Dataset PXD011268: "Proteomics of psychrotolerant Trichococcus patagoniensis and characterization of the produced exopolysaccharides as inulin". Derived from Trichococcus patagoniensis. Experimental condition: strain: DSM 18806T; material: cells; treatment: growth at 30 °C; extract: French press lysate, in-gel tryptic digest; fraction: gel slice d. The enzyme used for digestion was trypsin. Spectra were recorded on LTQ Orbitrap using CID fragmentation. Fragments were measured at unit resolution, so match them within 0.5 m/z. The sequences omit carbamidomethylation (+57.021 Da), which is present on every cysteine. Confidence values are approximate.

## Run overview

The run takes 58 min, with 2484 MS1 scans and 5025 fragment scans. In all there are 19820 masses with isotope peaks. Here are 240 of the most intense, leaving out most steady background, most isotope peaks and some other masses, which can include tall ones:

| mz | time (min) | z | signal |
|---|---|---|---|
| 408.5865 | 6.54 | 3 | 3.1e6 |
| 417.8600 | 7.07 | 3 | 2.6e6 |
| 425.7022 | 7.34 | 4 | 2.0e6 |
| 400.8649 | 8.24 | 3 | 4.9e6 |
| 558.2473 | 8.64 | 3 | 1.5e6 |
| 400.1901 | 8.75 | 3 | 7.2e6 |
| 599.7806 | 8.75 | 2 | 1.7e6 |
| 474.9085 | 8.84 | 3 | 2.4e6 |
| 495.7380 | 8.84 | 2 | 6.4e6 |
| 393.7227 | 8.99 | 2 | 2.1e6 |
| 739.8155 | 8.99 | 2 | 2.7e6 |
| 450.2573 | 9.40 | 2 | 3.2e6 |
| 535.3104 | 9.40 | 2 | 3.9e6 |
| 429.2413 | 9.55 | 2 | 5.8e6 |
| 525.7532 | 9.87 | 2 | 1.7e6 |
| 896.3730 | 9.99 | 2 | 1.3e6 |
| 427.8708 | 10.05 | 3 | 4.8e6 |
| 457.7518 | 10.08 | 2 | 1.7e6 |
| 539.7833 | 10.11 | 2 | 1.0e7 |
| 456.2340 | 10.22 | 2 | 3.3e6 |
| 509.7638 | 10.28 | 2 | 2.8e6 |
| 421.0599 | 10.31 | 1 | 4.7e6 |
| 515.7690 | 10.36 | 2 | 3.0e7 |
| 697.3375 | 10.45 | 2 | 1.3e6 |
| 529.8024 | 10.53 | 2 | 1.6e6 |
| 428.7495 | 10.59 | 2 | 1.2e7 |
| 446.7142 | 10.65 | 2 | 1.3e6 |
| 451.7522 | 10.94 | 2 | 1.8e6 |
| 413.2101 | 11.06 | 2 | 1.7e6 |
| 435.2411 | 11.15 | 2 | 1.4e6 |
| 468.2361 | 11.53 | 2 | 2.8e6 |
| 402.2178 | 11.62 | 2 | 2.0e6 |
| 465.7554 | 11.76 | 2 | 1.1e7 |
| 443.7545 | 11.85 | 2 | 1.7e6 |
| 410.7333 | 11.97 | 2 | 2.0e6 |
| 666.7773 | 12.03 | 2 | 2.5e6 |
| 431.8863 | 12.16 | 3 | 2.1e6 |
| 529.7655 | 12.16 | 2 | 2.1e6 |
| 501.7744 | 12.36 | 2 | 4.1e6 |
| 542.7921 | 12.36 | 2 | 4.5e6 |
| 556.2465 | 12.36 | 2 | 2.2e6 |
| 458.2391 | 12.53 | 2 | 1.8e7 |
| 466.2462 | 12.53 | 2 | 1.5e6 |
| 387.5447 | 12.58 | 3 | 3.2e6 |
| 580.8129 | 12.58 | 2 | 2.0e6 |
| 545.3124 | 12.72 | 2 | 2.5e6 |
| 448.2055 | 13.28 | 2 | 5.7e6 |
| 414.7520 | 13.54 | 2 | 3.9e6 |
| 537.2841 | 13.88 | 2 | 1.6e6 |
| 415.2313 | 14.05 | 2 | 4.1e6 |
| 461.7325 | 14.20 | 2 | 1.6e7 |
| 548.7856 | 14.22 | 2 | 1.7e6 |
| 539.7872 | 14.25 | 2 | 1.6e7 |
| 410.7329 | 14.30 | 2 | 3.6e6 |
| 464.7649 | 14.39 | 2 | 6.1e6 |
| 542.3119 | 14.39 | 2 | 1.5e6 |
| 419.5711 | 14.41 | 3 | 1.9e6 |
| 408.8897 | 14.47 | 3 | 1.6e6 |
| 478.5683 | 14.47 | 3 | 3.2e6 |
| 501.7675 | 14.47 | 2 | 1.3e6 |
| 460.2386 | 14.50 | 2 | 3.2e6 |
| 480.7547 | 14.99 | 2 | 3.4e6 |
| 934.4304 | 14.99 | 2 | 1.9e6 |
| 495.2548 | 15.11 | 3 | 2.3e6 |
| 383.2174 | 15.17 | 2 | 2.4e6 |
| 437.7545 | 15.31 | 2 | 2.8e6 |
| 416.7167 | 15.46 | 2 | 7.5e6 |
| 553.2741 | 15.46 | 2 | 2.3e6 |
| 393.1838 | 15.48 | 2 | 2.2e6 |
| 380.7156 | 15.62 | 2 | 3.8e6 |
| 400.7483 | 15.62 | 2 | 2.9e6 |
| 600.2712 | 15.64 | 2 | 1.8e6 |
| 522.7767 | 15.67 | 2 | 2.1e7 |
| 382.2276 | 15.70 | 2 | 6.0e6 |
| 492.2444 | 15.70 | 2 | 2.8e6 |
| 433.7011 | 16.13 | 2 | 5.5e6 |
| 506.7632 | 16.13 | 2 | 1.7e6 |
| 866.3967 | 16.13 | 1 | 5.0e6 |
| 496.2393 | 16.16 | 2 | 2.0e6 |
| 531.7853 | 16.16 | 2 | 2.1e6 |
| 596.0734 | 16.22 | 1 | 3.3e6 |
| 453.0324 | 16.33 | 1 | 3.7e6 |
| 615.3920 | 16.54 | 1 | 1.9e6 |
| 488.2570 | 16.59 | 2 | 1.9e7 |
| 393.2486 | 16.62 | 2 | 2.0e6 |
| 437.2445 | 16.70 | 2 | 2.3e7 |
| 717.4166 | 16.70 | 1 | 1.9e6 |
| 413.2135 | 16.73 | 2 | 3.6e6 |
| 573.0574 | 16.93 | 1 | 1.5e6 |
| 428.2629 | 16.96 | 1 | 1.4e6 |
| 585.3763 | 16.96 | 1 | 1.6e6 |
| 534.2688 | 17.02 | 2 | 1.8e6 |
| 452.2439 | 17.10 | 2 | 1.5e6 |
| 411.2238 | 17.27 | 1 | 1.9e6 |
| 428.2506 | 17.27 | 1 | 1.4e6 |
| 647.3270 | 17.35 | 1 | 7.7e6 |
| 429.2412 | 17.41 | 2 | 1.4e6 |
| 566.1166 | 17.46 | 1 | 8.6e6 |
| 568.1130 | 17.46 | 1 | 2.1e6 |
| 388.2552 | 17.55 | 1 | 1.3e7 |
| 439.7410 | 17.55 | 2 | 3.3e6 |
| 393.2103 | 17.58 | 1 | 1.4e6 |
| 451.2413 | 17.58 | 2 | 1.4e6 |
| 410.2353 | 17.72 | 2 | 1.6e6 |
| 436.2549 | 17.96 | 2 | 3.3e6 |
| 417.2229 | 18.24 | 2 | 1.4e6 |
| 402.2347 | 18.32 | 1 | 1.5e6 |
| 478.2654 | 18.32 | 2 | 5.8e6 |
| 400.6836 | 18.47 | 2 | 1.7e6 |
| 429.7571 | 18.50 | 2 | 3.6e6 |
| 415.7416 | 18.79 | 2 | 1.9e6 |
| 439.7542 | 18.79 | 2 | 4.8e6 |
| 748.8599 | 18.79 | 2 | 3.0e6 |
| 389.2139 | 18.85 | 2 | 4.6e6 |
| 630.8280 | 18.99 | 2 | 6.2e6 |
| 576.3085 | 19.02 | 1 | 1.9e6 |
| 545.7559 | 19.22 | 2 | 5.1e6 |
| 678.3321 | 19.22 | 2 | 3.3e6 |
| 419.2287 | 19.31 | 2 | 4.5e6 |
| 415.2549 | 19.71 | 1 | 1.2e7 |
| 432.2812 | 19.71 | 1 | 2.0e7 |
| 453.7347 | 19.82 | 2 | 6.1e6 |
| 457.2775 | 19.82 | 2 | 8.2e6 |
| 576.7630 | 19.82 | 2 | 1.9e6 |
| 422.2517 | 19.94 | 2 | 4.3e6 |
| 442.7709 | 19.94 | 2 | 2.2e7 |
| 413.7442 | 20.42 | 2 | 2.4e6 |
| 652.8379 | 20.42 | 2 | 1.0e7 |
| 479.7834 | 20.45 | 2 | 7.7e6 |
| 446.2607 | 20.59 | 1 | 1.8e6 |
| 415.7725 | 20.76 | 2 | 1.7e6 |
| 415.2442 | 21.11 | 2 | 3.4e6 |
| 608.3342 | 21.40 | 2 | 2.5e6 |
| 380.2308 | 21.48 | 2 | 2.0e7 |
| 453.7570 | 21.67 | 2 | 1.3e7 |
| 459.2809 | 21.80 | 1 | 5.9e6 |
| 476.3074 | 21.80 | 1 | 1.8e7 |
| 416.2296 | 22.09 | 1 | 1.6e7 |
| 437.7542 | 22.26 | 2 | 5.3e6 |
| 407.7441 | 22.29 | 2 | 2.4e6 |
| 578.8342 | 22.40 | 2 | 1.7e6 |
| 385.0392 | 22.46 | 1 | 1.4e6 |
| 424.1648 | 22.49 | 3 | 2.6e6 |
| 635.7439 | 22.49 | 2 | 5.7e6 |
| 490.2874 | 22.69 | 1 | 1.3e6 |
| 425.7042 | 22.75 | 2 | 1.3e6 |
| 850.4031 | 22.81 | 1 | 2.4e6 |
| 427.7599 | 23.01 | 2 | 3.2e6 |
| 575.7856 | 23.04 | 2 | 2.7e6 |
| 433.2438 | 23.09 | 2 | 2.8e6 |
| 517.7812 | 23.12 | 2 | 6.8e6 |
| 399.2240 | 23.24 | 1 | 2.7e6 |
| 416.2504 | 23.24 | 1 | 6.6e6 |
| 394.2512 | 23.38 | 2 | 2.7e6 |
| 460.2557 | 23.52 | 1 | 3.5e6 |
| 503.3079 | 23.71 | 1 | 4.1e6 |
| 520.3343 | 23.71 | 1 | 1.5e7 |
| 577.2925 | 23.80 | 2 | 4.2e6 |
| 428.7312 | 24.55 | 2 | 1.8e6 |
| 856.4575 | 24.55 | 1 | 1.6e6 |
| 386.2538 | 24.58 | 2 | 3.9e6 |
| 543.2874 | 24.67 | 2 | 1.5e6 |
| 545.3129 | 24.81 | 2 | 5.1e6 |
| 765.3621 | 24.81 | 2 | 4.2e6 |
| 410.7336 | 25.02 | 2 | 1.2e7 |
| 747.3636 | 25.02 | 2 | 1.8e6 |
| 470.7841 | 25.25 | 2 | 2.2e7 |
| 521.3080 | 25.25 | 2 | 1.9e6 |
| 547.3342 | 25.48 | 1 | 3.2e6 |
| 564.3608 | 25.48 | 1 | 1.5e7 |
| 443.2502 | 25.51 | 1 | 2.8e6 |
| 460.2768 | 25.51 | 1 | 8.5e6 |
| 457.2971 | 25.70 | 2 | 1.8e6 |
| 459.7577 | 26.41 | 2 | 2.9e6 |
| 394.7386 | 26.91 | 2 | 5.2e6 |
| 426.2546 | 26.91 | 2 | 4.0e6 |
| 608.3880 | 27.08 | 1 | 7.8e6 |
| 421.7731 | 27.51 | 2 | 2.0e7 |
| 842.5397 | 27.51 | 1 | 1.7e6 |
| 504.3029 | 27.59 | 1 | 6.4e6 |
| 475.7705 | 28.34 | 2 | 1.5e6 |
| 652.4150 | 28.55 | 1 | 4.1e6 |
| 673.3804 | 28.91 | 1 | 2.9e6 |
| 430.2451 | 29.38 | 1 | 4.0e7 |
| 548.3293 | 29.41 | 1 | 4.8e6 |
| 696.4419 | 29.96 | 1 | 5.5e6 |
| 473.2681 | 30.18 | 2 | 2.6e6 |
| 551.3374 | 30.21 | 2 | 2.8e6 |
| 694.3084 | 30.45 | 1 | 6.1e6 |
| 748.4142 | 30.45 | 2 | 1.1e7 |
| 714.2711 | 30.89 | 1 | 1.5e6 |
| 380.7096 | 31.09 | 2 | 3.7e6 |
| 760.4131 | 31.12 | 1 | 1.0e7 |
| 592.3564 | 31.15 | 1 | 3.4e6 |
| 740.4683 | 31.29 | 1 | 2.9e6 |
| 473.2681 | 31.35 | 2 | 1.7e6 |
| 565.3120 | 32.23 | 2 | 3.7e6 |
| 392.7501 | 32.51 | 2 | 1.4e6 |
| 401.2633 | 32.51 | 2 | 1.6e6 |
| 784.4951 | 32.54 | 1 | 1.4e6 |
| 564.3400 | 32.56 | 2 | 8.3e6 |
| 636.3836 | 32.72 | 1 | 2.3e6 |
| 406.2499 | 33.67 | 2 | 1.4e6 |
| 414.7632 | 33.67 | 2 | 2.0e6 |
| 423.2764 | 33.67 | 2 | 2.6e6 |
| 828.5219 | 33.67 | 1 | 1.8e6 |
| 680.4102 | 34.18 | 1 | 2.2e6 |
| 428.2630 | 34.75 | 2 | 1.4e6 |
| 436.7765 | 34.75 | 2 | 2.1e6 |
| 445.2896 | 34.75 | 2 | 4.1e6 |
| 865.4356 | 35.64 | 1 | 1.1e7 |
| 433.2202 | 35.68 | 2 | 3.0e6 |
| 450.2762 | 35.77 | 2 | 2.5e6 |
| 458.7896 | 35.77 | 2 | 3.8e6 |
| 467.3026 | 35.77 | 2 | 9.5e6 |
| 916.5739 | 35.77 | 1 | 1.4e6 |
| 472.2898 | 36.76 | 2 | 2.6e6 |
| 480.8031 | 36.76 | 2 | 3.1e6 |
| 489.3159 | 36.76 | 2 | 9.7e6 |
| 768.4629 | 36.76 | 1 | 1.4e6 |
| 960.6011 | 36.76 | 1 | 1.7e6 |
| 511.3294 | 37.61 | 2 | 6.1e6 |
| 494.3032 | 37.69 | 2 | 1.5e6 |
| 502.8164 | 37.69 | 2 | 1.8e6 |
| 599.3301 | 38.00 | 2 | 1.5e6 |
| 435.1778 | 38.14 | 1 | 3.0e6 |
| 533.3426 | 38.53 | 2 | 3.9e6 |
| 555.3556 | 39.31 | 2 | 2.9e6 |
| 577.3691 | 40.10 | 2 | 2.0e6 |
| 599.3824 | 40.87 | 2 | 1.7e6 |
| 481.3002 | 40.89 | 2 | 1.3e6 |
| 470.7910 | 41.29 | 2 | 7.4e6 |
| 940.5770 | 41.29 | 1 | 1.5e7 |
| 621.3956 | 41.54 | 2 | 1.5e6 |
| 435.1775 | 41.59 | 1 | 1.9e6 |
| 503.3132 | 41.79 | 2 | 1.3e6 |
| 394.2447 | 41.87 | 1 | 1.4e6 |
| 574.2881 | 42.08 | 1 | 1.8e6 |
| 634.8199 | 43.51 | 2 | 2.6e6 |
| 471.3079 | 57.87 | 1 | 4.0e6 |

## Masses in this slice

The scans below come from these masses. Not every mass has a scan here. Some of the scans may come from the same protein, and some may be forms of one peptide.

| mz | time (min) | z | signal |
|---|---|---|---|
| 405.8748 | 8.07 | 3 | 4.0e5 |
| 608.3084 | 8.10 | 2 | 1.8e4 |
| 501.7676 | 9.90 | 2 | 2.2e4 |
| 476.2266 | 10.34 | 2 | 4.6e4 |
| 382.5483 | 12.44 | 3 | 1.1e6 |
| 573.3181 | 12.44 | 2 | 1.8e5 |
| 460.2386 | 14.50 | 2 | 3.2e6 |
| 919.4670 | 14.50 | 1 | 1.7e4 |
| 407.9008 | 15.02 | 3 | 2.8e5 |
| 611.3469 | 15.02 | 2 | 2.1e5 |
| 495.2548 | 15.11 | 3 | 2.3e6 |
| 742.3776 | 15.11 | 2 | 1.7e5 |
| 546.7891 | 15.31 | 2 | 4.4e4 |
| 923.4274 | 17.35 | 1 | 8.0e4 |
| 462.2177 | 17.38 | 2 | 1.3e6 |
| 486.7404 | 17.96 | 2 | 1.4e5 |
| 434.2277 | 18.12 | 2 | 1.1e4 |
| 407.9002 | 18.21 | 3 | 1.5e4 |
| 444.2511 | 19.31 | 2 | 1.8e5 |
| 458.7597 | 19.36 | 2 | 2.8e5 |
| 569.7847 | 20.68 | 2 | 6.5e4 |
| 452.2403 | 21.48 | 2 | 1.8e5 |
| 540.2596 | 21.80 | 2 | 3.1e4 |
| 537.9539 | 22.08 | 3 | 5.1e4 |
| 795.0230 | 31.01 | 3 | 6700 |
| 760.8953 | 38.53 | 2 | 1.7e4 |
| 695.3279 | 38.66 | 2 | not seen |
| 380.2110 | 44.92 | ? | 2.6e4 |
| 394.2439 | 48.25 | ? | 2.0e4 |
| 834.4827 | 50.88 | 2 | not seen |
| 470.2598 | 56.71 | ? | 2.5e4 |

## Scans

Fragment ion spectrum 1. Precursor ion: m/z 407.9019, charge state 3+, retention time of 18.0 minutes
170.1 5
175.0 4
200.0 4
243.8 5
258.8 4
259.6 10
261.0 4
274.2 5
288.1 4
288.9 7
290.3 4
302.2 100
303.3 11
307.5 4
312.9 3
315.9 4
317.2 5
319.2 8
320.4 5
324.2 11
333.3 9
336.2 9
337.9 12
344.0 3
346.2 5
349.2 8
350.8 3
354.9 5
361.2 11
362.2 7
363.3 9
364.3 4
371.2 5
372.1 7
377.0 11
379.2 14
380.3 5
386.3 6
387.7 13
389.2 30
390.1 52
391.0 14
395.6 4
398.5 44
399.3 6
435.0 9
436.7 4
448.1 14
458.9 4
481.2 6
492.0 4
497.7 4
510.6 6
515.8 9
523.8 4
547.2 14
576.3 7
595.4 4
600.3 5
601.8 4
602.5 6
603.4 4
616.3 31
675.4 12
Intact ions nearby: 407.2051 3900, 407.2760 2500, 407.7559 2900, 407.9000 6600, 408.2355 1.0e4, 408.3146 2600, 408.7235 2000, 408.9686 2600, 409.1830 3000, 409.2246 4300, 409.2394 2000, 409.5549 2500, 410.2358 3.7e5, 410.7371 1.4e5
Explained peaks:
349.2,y3
448.1,y4
576.3,b5
675.4,b6
337.9,b6^2
387.7,b7^2
200.0,a2
363.3,a3
547.2,y5 or y10^2
Possible peptides:
#1 KVYQGVVVSDK - 98%
Source protein: Small ribosomal subunit protein uS17 (rpsQ, A0A2T5IP95)

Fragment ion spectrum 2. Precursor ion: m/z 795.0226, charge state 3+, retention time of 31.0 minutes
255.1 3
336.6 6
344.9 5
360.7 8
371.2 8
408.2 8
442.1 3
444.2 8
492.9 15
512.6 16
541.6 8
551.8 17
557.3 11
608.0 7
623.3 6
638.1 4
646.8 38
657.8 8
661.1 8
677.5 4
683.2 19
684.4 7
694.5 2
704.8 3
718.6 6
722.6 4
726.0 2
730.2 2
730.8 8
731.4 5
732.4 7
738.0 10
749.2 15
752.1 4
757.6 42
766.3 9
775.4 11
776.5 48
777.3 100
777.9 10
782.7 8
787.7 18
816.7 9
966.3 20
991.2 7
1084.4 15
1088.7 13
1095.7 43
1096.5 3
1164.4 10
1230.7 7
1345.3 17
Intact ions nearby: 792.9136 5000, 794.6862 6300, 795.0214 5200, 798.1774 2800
Explained peaks: none made
Possible peptides: unassigned

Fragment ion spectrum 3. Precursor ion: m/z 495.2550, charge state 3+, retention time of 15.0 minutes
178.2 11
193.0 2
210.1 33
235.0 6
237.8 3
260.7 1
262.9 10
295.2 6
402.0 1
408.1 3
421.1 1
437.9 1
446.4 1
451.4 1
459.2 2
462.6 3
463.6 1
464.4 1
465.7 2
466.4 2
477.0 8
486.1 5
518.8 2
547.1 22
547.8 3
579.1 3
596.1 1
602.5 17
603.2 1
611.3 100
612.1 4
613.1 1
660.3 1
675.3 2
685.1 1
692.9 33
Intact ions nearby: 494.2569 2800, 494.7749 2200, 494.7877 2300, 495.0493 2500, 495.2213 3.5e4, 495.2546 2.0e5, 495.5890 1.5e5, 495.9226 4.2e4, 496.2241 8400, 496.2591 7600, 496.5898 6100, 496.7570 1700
Explained peaks:
518.8,y9^2
611.3,y11^2
692.9,y12^2
262.9,b2
602.5,y11-H2O^2
235.0,a2
547.1,b5 or y10^2
Possible peptides:
#1 VYQGVVVSDKM(ox)DK - 90%
Source protein: Small ribosomal subunit protein uS17 (rpsQ, A0A2T5IP95)

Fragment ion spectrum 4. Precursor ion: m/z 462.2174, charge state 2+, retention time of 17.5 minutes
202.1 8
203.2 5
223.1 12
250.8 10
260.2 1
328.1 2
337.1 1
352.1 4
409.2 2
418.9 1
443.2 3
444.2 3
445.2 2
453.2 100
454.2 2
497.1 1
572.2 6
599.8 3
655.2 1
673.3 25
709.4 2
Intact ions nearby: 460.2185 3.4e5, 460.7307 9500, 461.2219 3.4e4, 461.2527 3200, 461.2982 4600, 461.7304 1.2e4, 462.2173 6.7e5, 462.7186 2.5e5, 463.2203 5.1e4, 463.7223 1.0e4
Explained peaks:
409.2,y3
572.2,y4
673.3,y5
352.1,b3
655.2,y5-H2O
328.1,y5-H2O^2
223.1,a2
453.2,precursor-H2O^2
Possible peptides:
#1 SYTYAYR - 99%
Source protein: Large ribosomal subunit protein bL20 (rplT, A0A2T5IQY7)

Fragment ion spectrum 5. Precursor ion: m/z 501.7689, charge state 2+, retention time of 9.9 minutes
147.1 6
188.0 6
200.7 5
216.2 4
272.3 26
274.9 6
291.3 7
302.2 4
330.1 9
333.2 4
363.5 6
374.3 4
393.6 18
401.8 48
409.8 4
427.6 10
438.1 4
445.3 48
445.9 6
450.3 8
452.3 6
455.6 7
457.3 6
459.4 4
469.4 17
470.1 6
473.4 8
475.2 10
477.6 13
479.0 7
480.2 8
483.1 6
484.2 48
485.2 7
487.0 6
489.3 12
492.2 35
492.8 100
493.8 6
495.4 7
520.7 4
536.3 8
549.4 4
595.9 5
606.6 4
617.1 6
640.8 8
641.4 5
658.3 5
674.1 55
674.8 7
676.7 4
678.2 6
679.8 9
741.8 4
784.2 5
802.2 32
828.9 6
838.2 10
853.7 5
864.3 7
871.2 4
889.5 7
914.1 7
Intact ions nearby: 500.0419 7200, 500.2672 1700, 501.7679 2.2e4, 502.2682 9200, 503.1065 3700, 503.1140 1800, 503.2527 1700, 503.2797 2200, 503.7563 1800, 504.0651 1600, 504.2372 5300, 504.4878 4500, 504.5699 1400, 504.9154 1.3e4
Explained peaks:
147.1,y1
617.1,y5
674.1,y6
802.2,y7
401.8,y7^2
445.3,y8^2
784.2,y7-H2O
871.2,y8-H2O
838.2,b8-H2O
492.8,precursor-H2O^2
Possible peptides:
#1 LSKGYYGSK - 90%
Source protein: Large ribosomal subunit protein bL20 (rplT, A0A2T5IQY7)

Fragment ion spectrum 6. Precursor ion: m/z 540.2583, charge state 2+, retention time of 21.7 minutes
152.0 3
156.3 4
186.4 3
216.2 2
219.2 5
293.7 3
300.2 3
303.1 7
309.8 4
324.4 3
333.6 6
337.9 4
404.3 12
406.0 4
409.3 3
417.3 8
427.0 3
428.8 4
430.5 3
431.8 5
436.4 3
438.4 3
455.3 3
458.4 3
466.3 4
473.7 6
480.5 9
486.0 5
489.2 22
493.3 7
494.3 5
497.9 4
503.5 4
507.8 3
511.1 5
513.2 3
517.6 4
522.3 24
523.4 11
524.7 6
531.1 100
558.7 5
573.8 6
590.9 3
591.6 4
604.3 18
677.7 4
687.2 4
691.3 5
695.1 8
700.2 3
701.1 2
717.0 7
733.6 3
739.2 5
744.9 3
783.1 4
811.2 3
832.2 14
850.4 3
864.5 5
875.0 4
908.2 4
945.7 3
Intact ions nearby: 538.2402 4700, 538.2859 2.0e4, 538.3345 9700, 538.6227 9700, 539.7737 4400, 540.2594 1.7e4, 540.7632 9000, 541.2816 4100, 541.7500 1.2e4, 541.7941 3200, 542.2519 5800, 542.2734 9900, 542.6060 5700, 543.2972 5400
Explained peaks:
303.1,y2
489.2,y4
604.3,y5
864.5,y7
216.2,b2
531.1,precursor-H2O^2
Possible peptides:
#1 QSLFDGEQR - 35%
#2 anything else - 65%
Source protein: Phosphopantetheine adenylyltransferase (coaD, A0A2T5IRE3), if the peptide is right

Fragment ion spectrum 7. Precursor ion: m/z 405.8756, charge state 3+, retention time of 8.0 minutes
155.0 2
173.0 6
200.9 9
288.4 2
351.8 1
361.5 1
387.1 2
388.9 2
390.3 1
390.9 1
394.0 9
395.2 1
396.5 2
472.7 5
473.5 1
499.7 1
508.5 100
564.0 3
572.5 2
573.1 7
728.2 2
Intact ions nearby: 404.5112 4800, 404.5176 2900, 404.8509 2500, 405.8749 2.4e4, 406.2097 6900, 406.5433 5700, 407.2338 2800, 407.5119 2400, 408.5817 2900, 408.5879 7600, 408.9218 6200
Explained peaks:
573.1,y4
472.7,y7^2
508.5,y8^2
572.5,y9^2
200.9,b2
173.0,a2
Possible peptides:
#1 AEANQEREIR - 99%
Source protein: Acyl-CoA hydrolase (C8U37_1295, A0A2T5I952)

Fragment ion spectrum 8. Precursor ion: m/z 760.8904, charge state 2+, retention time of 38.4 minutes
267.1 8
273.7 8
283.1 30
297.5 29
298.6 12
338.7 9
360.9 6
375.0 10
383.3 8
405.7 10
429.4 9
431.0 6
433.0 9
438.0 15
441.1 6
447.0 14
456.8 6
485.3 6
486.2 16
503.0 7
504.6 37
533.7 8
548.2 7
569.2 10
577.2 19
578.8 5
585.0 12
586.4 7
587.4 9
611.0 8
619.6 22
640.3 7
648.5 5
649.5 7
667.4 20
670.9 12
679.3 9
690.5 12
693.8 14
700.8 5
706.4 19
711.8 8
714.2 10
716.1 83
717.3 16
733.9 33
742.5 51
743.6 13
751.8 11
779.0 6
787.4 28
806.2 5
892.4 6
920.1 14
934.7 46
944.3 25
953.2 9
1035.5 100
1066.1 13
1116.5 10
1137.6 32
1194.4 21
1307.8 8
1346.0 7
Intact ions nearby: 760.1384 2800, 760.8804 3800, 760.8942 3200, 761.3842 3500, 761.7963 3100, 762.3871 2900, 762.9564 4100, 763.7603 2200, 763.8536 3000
Explained peaks:
577.2,y5
690.5,y6
787.4,y7
934.7,y8
1035.5,y9
486.2,b5
587.4,b6
944.3,b9
1116.5,y10-H2O
569.2,b6-H2O
706.4,a7
751.8,precursor-H2O^2
Possible peptides:
#1 SADLVTFPLSAEDR - 99%
Source protein: Peptide deformylase (def, A0A2T5IRD1)

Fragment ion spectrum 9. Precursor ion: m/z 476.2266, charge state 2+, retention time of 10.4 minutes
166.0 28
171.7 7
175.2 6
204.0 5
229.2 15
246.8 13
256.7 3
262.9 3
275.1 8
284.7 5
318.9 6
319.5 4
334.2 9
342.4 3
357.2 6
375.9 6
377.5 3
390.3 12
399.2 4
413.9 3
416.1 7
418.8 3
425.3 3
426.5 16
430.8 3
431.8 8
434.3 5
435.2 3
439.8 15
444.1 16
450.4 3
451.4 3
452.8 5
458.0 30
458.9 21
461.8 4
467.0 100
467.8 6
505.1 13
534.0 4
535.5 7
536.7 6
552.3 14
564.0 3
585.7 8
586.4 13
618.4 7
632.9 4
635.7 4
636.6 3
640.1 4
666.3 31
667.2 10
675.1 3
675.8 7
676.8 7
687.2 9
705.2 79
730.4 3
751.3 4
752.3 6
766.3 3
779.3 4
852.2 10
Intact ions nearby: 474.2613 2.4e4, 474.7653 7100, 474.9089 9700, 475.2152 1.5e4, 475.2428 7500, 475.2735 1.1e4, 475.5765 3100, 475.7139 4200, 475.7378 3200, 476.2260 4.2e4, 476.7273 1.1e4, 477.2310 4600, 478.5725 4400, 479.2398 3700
Explained peaks:
204.0,y2
318.9,y3
505.1,y5
705.2,y7
852.2,y8
426.5,y8^2
246.8,b2
334.2,b3
416.1,y4-H2O
687.2,y7-H2O
467.0,precursor-H2O^2
Possible peptides:
#1 VM(ox)SIADDGK - 99%
Source protein: S1 RNA binding domain protein (C8U37_10341, A0A2T5IPA4)

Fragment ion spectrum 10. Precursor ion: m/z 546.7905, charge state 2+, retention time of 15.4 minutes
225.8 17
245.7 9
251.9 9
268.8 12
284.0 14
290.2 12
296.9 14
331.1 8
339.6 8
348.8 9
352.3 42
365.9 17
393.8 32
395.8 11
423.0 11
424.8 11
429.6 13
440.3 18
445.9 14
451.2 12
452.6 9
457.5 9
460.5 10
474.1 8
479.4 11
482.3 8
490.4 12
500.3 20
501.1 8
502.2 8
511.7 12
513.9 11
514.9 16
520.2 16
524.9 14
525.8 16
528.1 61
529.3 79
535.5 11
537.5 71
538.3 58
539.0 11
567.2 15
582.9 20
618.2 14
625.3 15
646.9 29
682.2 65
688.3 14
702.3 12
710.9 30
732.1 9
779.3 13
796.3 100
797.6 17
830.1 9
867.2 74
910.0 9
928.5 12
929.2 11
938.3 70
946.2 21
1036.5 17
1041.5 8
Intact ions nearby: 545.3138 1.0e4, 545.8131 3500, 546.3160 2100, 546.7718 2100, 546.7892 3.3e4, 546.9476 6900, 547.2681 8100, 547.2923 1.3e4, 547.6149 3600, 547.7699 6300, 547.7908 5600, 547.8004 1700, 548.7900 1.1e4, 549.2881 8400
Explained peaks:
423.0,y3
625.3,y5
682.2,y6
796.3,y7
867.2,y8
938.3,y9
225.8,b3
296.9,b4
946.2,b10
537.5,precursor-H2O^2
Possible peptides:
#1 GPAANGTTYIK - 99%
Source protein: Nucleoside ABC transporter membrane protein (C8U37_10731, A0A2T5ILF9)

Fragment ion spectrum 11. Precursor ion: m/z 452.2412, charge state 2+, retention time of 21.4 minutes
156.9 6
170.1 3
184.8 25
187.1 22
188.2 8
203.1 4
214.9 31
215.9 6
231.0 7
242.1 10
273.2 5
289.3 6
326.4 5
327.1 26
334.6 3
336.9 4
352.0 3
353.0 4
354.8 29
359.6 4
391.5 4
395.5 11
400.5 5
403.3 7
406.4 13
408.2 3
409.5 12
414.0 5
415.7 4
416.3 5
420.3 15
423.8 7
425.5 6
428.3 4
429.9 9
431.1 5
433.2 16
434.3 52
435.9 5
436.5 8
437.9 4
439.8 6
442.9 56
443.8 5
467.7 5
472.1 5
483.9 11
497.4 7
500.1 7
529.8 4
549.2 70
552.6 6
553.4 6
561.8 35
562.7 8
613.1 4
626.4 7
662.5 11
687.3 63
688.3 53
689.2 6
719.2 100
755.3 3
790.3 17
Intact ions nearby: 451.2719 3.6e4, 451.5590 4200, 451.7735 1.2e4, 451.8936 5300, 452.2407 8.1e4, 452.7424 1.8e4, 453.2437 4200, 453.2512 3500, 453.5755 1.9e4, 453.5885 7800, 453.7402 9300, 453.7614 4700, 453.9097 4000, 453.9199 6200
Explained peaks:
420.3,y3
549.2,y4
662.5,y5
719.2,y6
790.3,y7
395.5,y7^2
184.8,b2
242.1,b3
483.9,b5
327.1,a4
442.9,precursor-H2O^2
Possible peptides:
#1 LAGIEMNR - 99%
Source protein: Large ribosomal subunit protein bL20 (rplT, A0A2T5IQY7)

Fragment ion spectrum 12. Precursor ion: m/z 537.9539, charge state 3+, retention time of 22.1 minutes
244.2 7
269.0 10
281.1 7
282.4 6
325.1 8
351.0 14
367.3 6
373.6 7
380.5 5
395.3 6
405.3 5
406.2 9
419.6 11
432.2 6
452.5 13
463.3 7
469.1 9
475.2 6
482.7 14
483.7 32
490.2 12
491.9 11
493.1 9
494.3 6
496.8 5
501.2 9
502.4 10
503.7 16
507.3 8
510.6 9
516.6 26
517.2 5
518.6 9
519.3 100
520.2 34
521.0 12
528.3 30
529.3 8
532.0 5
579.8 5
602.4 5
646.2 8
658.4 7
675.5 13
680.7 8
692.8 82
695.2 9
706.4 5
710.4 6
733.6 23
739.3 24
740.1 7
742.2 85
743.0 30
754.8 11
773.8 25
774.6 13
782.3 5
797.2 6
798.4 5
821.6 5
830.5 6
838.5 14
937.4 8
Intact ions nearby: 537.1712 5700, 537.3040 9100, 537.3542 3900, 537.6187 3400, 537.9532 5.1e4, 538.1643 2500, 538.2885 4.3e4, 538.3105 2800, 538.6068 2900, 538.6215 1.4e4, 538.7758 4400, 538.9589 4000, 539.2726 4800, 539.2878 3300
Compared with scan 1, this peptide measures about 390.16 Da heavier. Shared peaks include that scan's b6. Moved by the same mass: scan 1's y3 to 739.3 (y6 here), y4 to 838.5 (y7 here).
Explained peaks:
739.3,y6
838.5,y7
937.4,y8
692.8,y12^2
742.2,y13^2
675.5,b6
774.6,b7
244.2,y2-H2O
658.4,b6-NH3
519.3,b4 or y9^2
733.6,b13^2 or y13-H2O^2
Possible peptides:
#1 KVYQGVVVSDKM(ox)DK - 99%
Source protein: Small ribosomal subunit protein uS17 (rpsQ, A0A2T5IP95)

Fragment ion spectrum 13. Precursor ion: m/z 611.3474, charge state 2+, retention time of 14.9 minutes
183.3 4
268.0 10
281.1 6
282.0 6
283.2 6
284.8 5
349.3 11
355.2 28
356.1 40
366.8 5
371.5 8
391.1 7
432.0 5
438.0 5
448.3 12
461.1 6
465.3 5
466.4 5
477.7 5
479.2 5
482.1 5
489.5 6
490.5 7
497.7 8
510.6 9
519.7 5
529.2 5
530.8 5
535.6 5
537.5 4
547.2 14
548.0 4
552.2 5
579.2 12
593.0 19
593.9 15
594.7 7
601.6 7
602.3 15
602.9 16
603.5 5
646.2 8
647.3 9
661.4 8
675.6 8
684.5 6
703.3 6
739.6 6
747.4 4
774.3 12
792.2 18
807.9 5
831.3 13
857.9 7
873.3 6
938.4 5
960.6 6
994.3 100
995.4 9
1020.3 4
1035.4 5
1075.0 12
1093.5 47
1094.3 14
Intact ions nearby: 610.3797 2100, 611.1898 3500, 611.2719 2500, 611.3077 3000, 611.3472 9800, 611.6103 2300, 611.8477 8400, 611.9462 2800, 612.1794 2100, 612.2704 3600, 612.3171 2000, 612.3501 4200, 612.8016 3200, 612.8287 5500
Against scan 12, this peptide measures about 390.16 Da lighter. The peaks in common include scan 12's b7. Moved by the same mass, divided by the ion's charge: scan 12's y6 to 349.3 (y3 here), y7 to 448.3 (y4 here), y8 to 547.2 (y5 here), y12^2 to 497.7 (y9^2 here).
Explained peaks:
349.3,y3
448.3,y4
547.2,y5
646.2,y6
703.3,y7
831.3,y8
994.3,y9
497.7,y9^2
1093.5,y10
391.1,b3
774.3,b7
960.6,b9
529.2,y5-H2O
647.3,a6
602.3,precursor-H2O^2
995.4,y9 isotope
1094.3,y10 isotope
Possible peptides:
#1 KVYQGVVVSDK - 99%
Source protein: Small ribosomal subunit protein uS17 (rpsQ, A0A2T5IP95)

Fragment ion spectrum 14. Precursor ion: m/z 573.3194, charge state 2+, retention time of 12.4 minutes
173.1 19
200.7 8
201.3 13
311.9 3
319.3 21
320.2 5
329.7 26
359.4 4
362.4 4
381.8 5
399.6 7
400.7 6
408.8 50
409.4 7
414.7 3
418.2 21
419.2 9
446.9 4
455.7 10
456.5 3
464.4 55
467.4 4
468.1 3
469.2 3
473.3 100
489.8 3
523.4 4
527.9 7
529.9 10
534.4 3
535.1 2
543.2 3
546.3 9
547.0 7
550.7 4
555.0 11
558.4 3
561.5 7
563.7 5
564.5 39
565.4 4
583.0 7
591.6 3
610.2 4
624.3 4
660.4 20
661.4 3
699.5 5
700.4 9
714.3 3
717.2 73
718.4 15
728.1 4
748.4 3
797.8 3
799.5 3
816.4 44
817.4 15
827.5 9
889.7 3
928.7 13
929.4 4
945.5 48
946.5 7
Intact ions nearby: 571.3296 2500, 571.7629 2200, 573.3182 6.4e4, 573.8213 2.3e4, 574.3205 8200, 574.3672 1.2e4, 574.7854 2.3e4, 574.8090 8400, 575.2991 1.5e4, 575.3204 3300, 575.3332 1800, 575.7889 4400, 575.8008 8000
Explained peaks:
319.3,y3
418.2,y4
546.3,y5
660.4,y6
717.2,y7
816.4,y8
408.8,y8^2
945.5,y9
473.3,y9^2
529.9,y10^2
201.3,b2
827.5,b8
699.5,y7-H2O
464.4,y9-H2O^2
468.1,b5-H2O
173.1,a2
700.4,y7-NH3 or a7
564.5,precursor-H2O^2
661.4,y6 isotope
817.4,y8 isotope
946.5,y9 isotope
Possible peptides:
#1 SIEVGNKVSGR - 99%
Source protein: S1 RNA binding domain protein (C8U37_10341, A0A2T5IPA4)

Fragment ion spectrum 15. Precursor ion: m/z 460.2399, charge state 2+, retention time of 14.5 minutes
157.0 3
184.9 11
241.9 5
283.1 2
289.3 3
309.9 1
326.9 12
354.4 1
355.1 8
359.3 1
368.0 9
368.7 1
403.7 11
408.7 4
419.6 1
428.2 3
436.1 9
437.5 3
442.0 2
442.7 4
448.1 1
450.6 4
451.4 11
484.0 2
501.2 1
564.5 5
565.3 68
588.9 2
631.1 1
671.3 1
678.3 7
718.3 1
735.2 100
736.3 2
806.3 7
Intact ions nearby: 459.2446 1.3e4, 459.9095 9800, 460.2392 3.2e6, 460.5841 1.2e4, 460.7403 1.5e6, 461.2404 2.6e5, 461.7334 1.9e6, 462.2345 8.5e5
Relative to scan 11, this peptide measures about 16.00 Da heavier. The peaks in common include that scan's b2 and b3. Shifted by that mass: scan 11's y3 to 436.1, y4 to 565.3, y5 to 678.3, y6 to 735.2, y7 to 806.3.
Explained peaks:
289.3,y2
436.1,y3
565.3,y4
678.3,y5
735.2,y6
368.0,y6^2
806.3,y7
403.7,y7^2
184.9,b2
241.9,b3
355.1,b4
451.4,precursor-H2O^2
736.3,y6 isotope
Possible peptides:
#1 LAGIEM(ox)NR - 99%
Source protein: Large ribosomal subunit protein bL20 (rplT, A0A2T5IQY7)

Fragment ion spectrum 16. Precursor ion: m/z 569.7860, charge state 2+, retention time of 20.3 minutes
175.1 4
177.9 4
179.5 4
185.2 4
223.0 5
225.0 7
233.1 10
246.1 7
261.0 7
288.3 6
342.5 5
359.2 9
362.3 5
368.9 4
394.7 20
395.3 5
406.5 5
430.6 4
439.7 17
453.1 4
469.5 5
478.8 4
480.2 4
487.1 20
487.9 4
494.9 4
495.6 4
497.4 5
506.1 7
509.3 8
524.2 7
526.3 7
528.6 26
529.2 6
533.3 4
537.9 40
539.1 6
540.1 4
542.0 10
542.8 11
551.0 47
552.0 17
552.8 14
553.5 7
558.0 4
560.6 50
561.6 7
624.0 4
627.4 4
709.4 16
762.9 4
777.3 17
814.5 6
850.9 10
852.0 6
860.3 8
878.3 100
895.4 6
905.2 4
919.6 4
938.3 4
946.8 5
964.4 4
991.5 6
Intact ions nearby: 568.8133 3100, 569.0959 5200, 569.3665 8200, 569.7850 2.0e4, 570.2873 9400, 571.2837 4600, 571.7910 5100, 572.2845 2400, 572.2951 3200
Explained peaks:
175.1,y1
777.3,y6
878.3,y7
439.7,y7^2
991.5,y8
261.0,b2
964.4,b8
860.3,y7-H2O
233.1,a2
560.6,precursor-H2O^2
Possible peptides:
#1 M(ox)ITM(ox)DNIIR - 99%
Source protein: Peptide deformylase (def, A0A2T5IRD1)

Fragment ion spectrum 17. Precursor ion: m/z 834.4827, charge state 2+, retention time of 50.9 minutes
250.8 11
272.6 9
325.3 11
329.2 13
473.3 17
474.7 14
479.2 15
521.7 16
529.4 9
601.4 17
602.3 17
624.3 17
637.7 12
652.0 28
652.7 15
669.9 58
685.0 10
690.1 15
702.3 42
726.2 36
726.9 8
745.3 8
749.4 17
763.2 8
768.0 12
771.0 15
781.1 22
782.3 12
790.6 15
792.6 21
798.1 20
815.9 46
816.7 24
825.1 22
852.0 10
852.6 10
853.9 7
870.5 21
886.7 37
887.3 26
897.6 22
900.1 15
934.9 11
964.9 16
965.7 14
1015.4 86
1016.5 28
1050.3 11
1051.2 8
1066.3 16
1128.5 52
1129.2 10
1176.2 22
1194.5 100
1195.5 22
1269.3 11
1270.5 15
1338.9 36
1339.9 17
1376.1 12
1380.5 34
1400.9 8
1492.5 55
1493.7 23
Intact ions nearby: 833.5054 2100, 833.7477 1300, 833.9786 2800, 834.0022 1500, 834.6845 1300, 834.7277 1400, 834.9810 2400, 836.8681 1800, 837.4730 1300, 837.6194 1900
Explained peaks: none made
Possible peptides: no reliable match

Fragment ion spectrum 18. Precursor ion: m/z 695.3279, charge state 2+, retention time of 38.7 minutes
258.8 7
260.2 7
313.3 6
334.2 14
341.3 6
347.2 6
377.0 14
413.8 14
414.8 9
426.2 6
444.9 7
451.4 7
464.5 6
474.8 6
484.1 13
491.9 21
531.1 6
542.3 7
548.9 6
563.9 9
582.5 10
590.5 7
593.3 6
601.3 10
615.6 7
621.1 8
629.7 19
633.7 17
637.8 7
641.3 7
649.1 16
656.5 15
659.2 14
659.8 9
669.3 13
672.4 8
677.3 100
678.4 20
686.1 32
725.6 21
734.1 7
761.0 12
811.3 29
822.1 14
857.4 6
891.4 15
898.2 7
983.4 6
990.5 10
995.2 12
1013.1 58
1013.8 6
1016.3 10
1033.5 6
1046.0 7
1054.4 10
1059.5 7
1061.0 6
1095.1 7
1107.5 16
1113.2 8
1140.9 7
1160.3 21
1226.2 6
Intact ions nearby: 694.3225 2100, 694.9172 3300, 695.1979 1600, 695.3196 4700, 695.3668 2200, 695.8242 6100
Explained peaks:
811.3,y7
1013.1,y9
1160.3,y10
377.0,b3
491.9,b4
995.2,y9-H2O
474.8,b4-NH3
822.1,b7-NH3
1113.2,b10-NH3
686.1,precursor-H2O^2
Possible peptides:
#1 NDFDSLM(ox)SGFLK - 99%
Source protein: S1 RNA binding domain protein (C8U37_10341, A0A2T5IPA4)

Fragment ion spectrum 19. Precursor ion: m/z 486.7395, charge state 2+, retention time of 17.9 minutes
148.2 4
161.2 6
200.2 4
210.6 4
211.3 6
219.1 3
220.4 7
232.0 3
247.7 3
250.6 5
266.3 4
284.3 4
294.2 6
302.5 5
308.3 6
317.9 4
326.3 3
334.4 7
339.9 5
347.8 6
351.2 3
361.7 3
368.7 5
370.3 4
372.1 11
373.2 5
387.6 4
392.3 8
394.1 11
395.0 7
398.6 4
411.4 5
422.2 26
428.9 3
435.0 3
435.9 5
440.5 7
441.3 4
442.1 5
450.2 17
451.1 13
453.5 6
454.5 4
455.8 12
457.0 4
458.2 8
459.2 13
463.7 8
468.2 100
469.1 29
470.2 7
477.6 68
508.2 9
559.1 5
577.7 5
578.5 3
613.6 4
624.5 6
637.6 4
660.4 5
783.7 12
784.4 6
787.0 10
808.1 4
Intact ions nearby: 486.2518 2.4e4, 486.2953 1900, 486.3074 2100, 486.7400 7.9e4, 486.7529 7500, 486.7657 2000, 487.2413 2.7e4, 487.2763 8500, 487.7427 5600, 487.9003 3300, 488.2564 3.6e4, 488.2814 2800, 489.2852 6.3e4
Explained peaks:
508.2,y4
784.4,y6
161.2,a2
308.3,a3
477.6,precursor-H2O^2
Possible peptides:
#1 TSM(ox)EIFTK - 99%
Source protein: Acyl-CoA hydrolase (C8U37_1295, A0A2T5I952)

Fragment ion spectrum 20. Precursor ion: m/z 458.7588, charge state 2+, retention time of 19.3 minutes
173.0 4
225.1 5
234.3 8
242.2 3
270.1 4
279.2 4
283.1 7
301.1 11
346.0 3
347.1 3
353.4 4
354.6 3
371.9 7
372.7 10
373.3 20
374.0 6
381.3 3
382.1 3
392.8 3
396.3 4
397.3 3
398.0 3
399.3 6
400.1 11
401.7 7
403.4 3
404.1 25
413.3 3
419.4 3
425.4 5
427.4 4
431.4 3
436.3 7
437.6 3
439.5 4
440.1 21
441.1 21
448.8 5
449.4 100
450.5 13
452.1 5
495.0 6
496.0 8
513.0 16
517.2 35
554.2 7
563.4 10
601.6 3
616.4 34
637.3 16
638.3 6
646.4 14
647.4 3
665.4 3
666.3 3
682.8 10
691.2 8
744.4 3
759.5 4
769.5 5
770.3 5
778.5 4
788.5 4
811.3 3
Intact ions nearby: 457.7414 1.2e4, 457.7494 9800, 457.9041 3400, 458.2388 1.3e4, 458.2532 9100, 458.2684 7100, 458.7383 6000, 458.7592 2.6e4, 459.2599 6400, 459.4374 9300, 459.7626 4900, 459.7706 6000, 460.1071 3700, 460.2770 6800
Explained peaks:
234.3,y2
347.1,y3
404.1,y4
517.2,y5
616.4,y6
744.4,y7
372.7,y7^2
173.0,b2
301.1,b3
400.1,b4
513.0,b5
283.1,b3-H2O
665.4,b7-H2O
449.4,precursor-H2O^2
Possible peptides:
#1 DGQVIGLSK - 99%
Source protein: GTP cyclohydrolase 1 (folE, A0A2T5IQW0)

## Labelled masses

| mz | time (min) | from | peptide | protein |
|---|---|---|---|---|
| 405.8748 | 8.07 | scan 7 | AEANQEREIR | Acyl-CoA hydrolase (A0A2T5I952) |
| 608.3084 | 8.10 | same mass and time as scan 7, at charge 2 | AEANQEREIR | Acyl-CoA hydrolase (A0A2T5I952) |
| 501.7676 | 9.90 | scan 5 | LSKGYYGSK | rplT |
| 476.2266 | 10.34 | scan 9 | VM(ox)SIADDGK | S1 RNA binding domain protein (A0A2T5IPA4) |
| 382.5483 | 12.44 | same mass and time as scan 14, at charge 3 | SIEVGNKVSGR | S1 RNA binding domain protein (A0A2T5IPA4) |
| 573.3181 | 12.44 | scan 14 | SIEVGNKVSGR | S1 RNA binding domain protein (A0A2T5IPA4) |
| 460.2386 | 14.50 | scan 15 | LAGIEM(ox)NR | rplT |
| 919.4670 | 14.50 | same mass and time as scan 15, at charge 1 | LAGIEM(ox)NR | rplT |
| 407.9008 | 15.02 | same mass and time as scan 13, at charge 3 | KVYQGVVVSDK | rpsQ |
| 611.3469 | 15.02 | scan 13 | KVYQGVVVSDK | rpsQ |
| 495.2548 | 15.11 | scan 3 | VYQGVVVSDKM(ox)DK | rpsQ |
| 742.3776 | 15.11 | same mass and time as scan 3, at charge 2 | VYQGVVVSDKM(ox)DK | rpsQ |
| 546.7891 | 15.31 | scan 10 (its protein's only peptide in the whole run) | GPAANGTTYIK | Nucleoside ABC transporter membrane protein (A0A2T5ILF9) (rests on one peptide) |
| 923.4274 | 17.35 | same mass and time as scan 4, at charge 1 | SYTYAYR | rplT |
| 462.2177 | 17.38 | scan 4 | SYTYAYR | rplT |
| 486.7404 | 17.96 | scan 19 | TSM(ox)EIFTK | Acyl-CoA hydrolase (A0A2T5I952) |
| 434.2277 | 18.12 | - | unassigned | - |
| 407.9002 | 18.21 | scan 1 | KVYQGVVVSDK | rpsQ |
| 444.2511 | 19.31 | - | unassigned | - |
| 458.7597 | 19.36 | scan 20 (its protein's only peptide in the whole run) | DGQVIGLSK | folE (rests on one peptide) |
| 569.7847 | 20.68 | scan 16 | M(ox)ITM(ox)DNIIR | def |
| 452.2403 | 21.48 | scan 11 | LAGIEMNR | rplT |
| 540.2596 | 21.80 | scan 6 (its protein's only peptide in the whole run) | QSLFDGEQR (only a guess) | coaD, if the peptide is right (rests on one peptide) |
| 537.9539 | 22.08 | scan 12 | KVYQGVVVSDKM(ox)DK | rpsQ |
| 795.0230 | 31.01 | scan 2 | unassigned | - |
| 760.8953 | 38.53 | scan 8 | SADLVTFPLSAEDR | def |
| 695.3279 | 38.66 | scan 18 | NDFDSLM(ox)SGFLK | S1 RNA binding domain protein (A0A2T5IPA4) |
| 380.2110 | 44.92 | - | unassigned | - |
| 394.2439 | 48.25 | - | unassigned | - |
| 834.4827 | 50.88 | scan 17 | unassigned | - |
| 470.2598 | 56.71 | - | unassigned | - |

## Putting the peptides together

- Scans 1, 3, 12 and 13: 3 peptides of Small ribosomal subunit protein uS17 (rpsQ, A0A2T5IP95). These scans cover residues 9-22 of its 88 residues.
- Scans 4, 5, 11 and 15: 3 peptides of Large ribosomal subunit protein bL20 (rplT, A0A2T5IQY7). These scans cover residues 20-28, 42-48 and 85-92 of its 119 residues.
- Scans 7 and 19: 2 peptides of Acyl-CoA hydrolase (C8U37_1295, A0A2T5I952). These scans cover residues 2-11 and 92-99 of its 179 residues.
- Scans 8 and 16: 2 peptides of Peptide deformylase (def, A0A2T5IRD1). These scans cover residues 1-9 and 18-31 of its 186 residues.
- Scans 9, 14 and 18: 3 peptides of S1 RNA binding domain protein (C8U37_10341, A0A2T5IPA4). These scans cover residues 2-12, 60-68 and 123-134 of its 159 residues.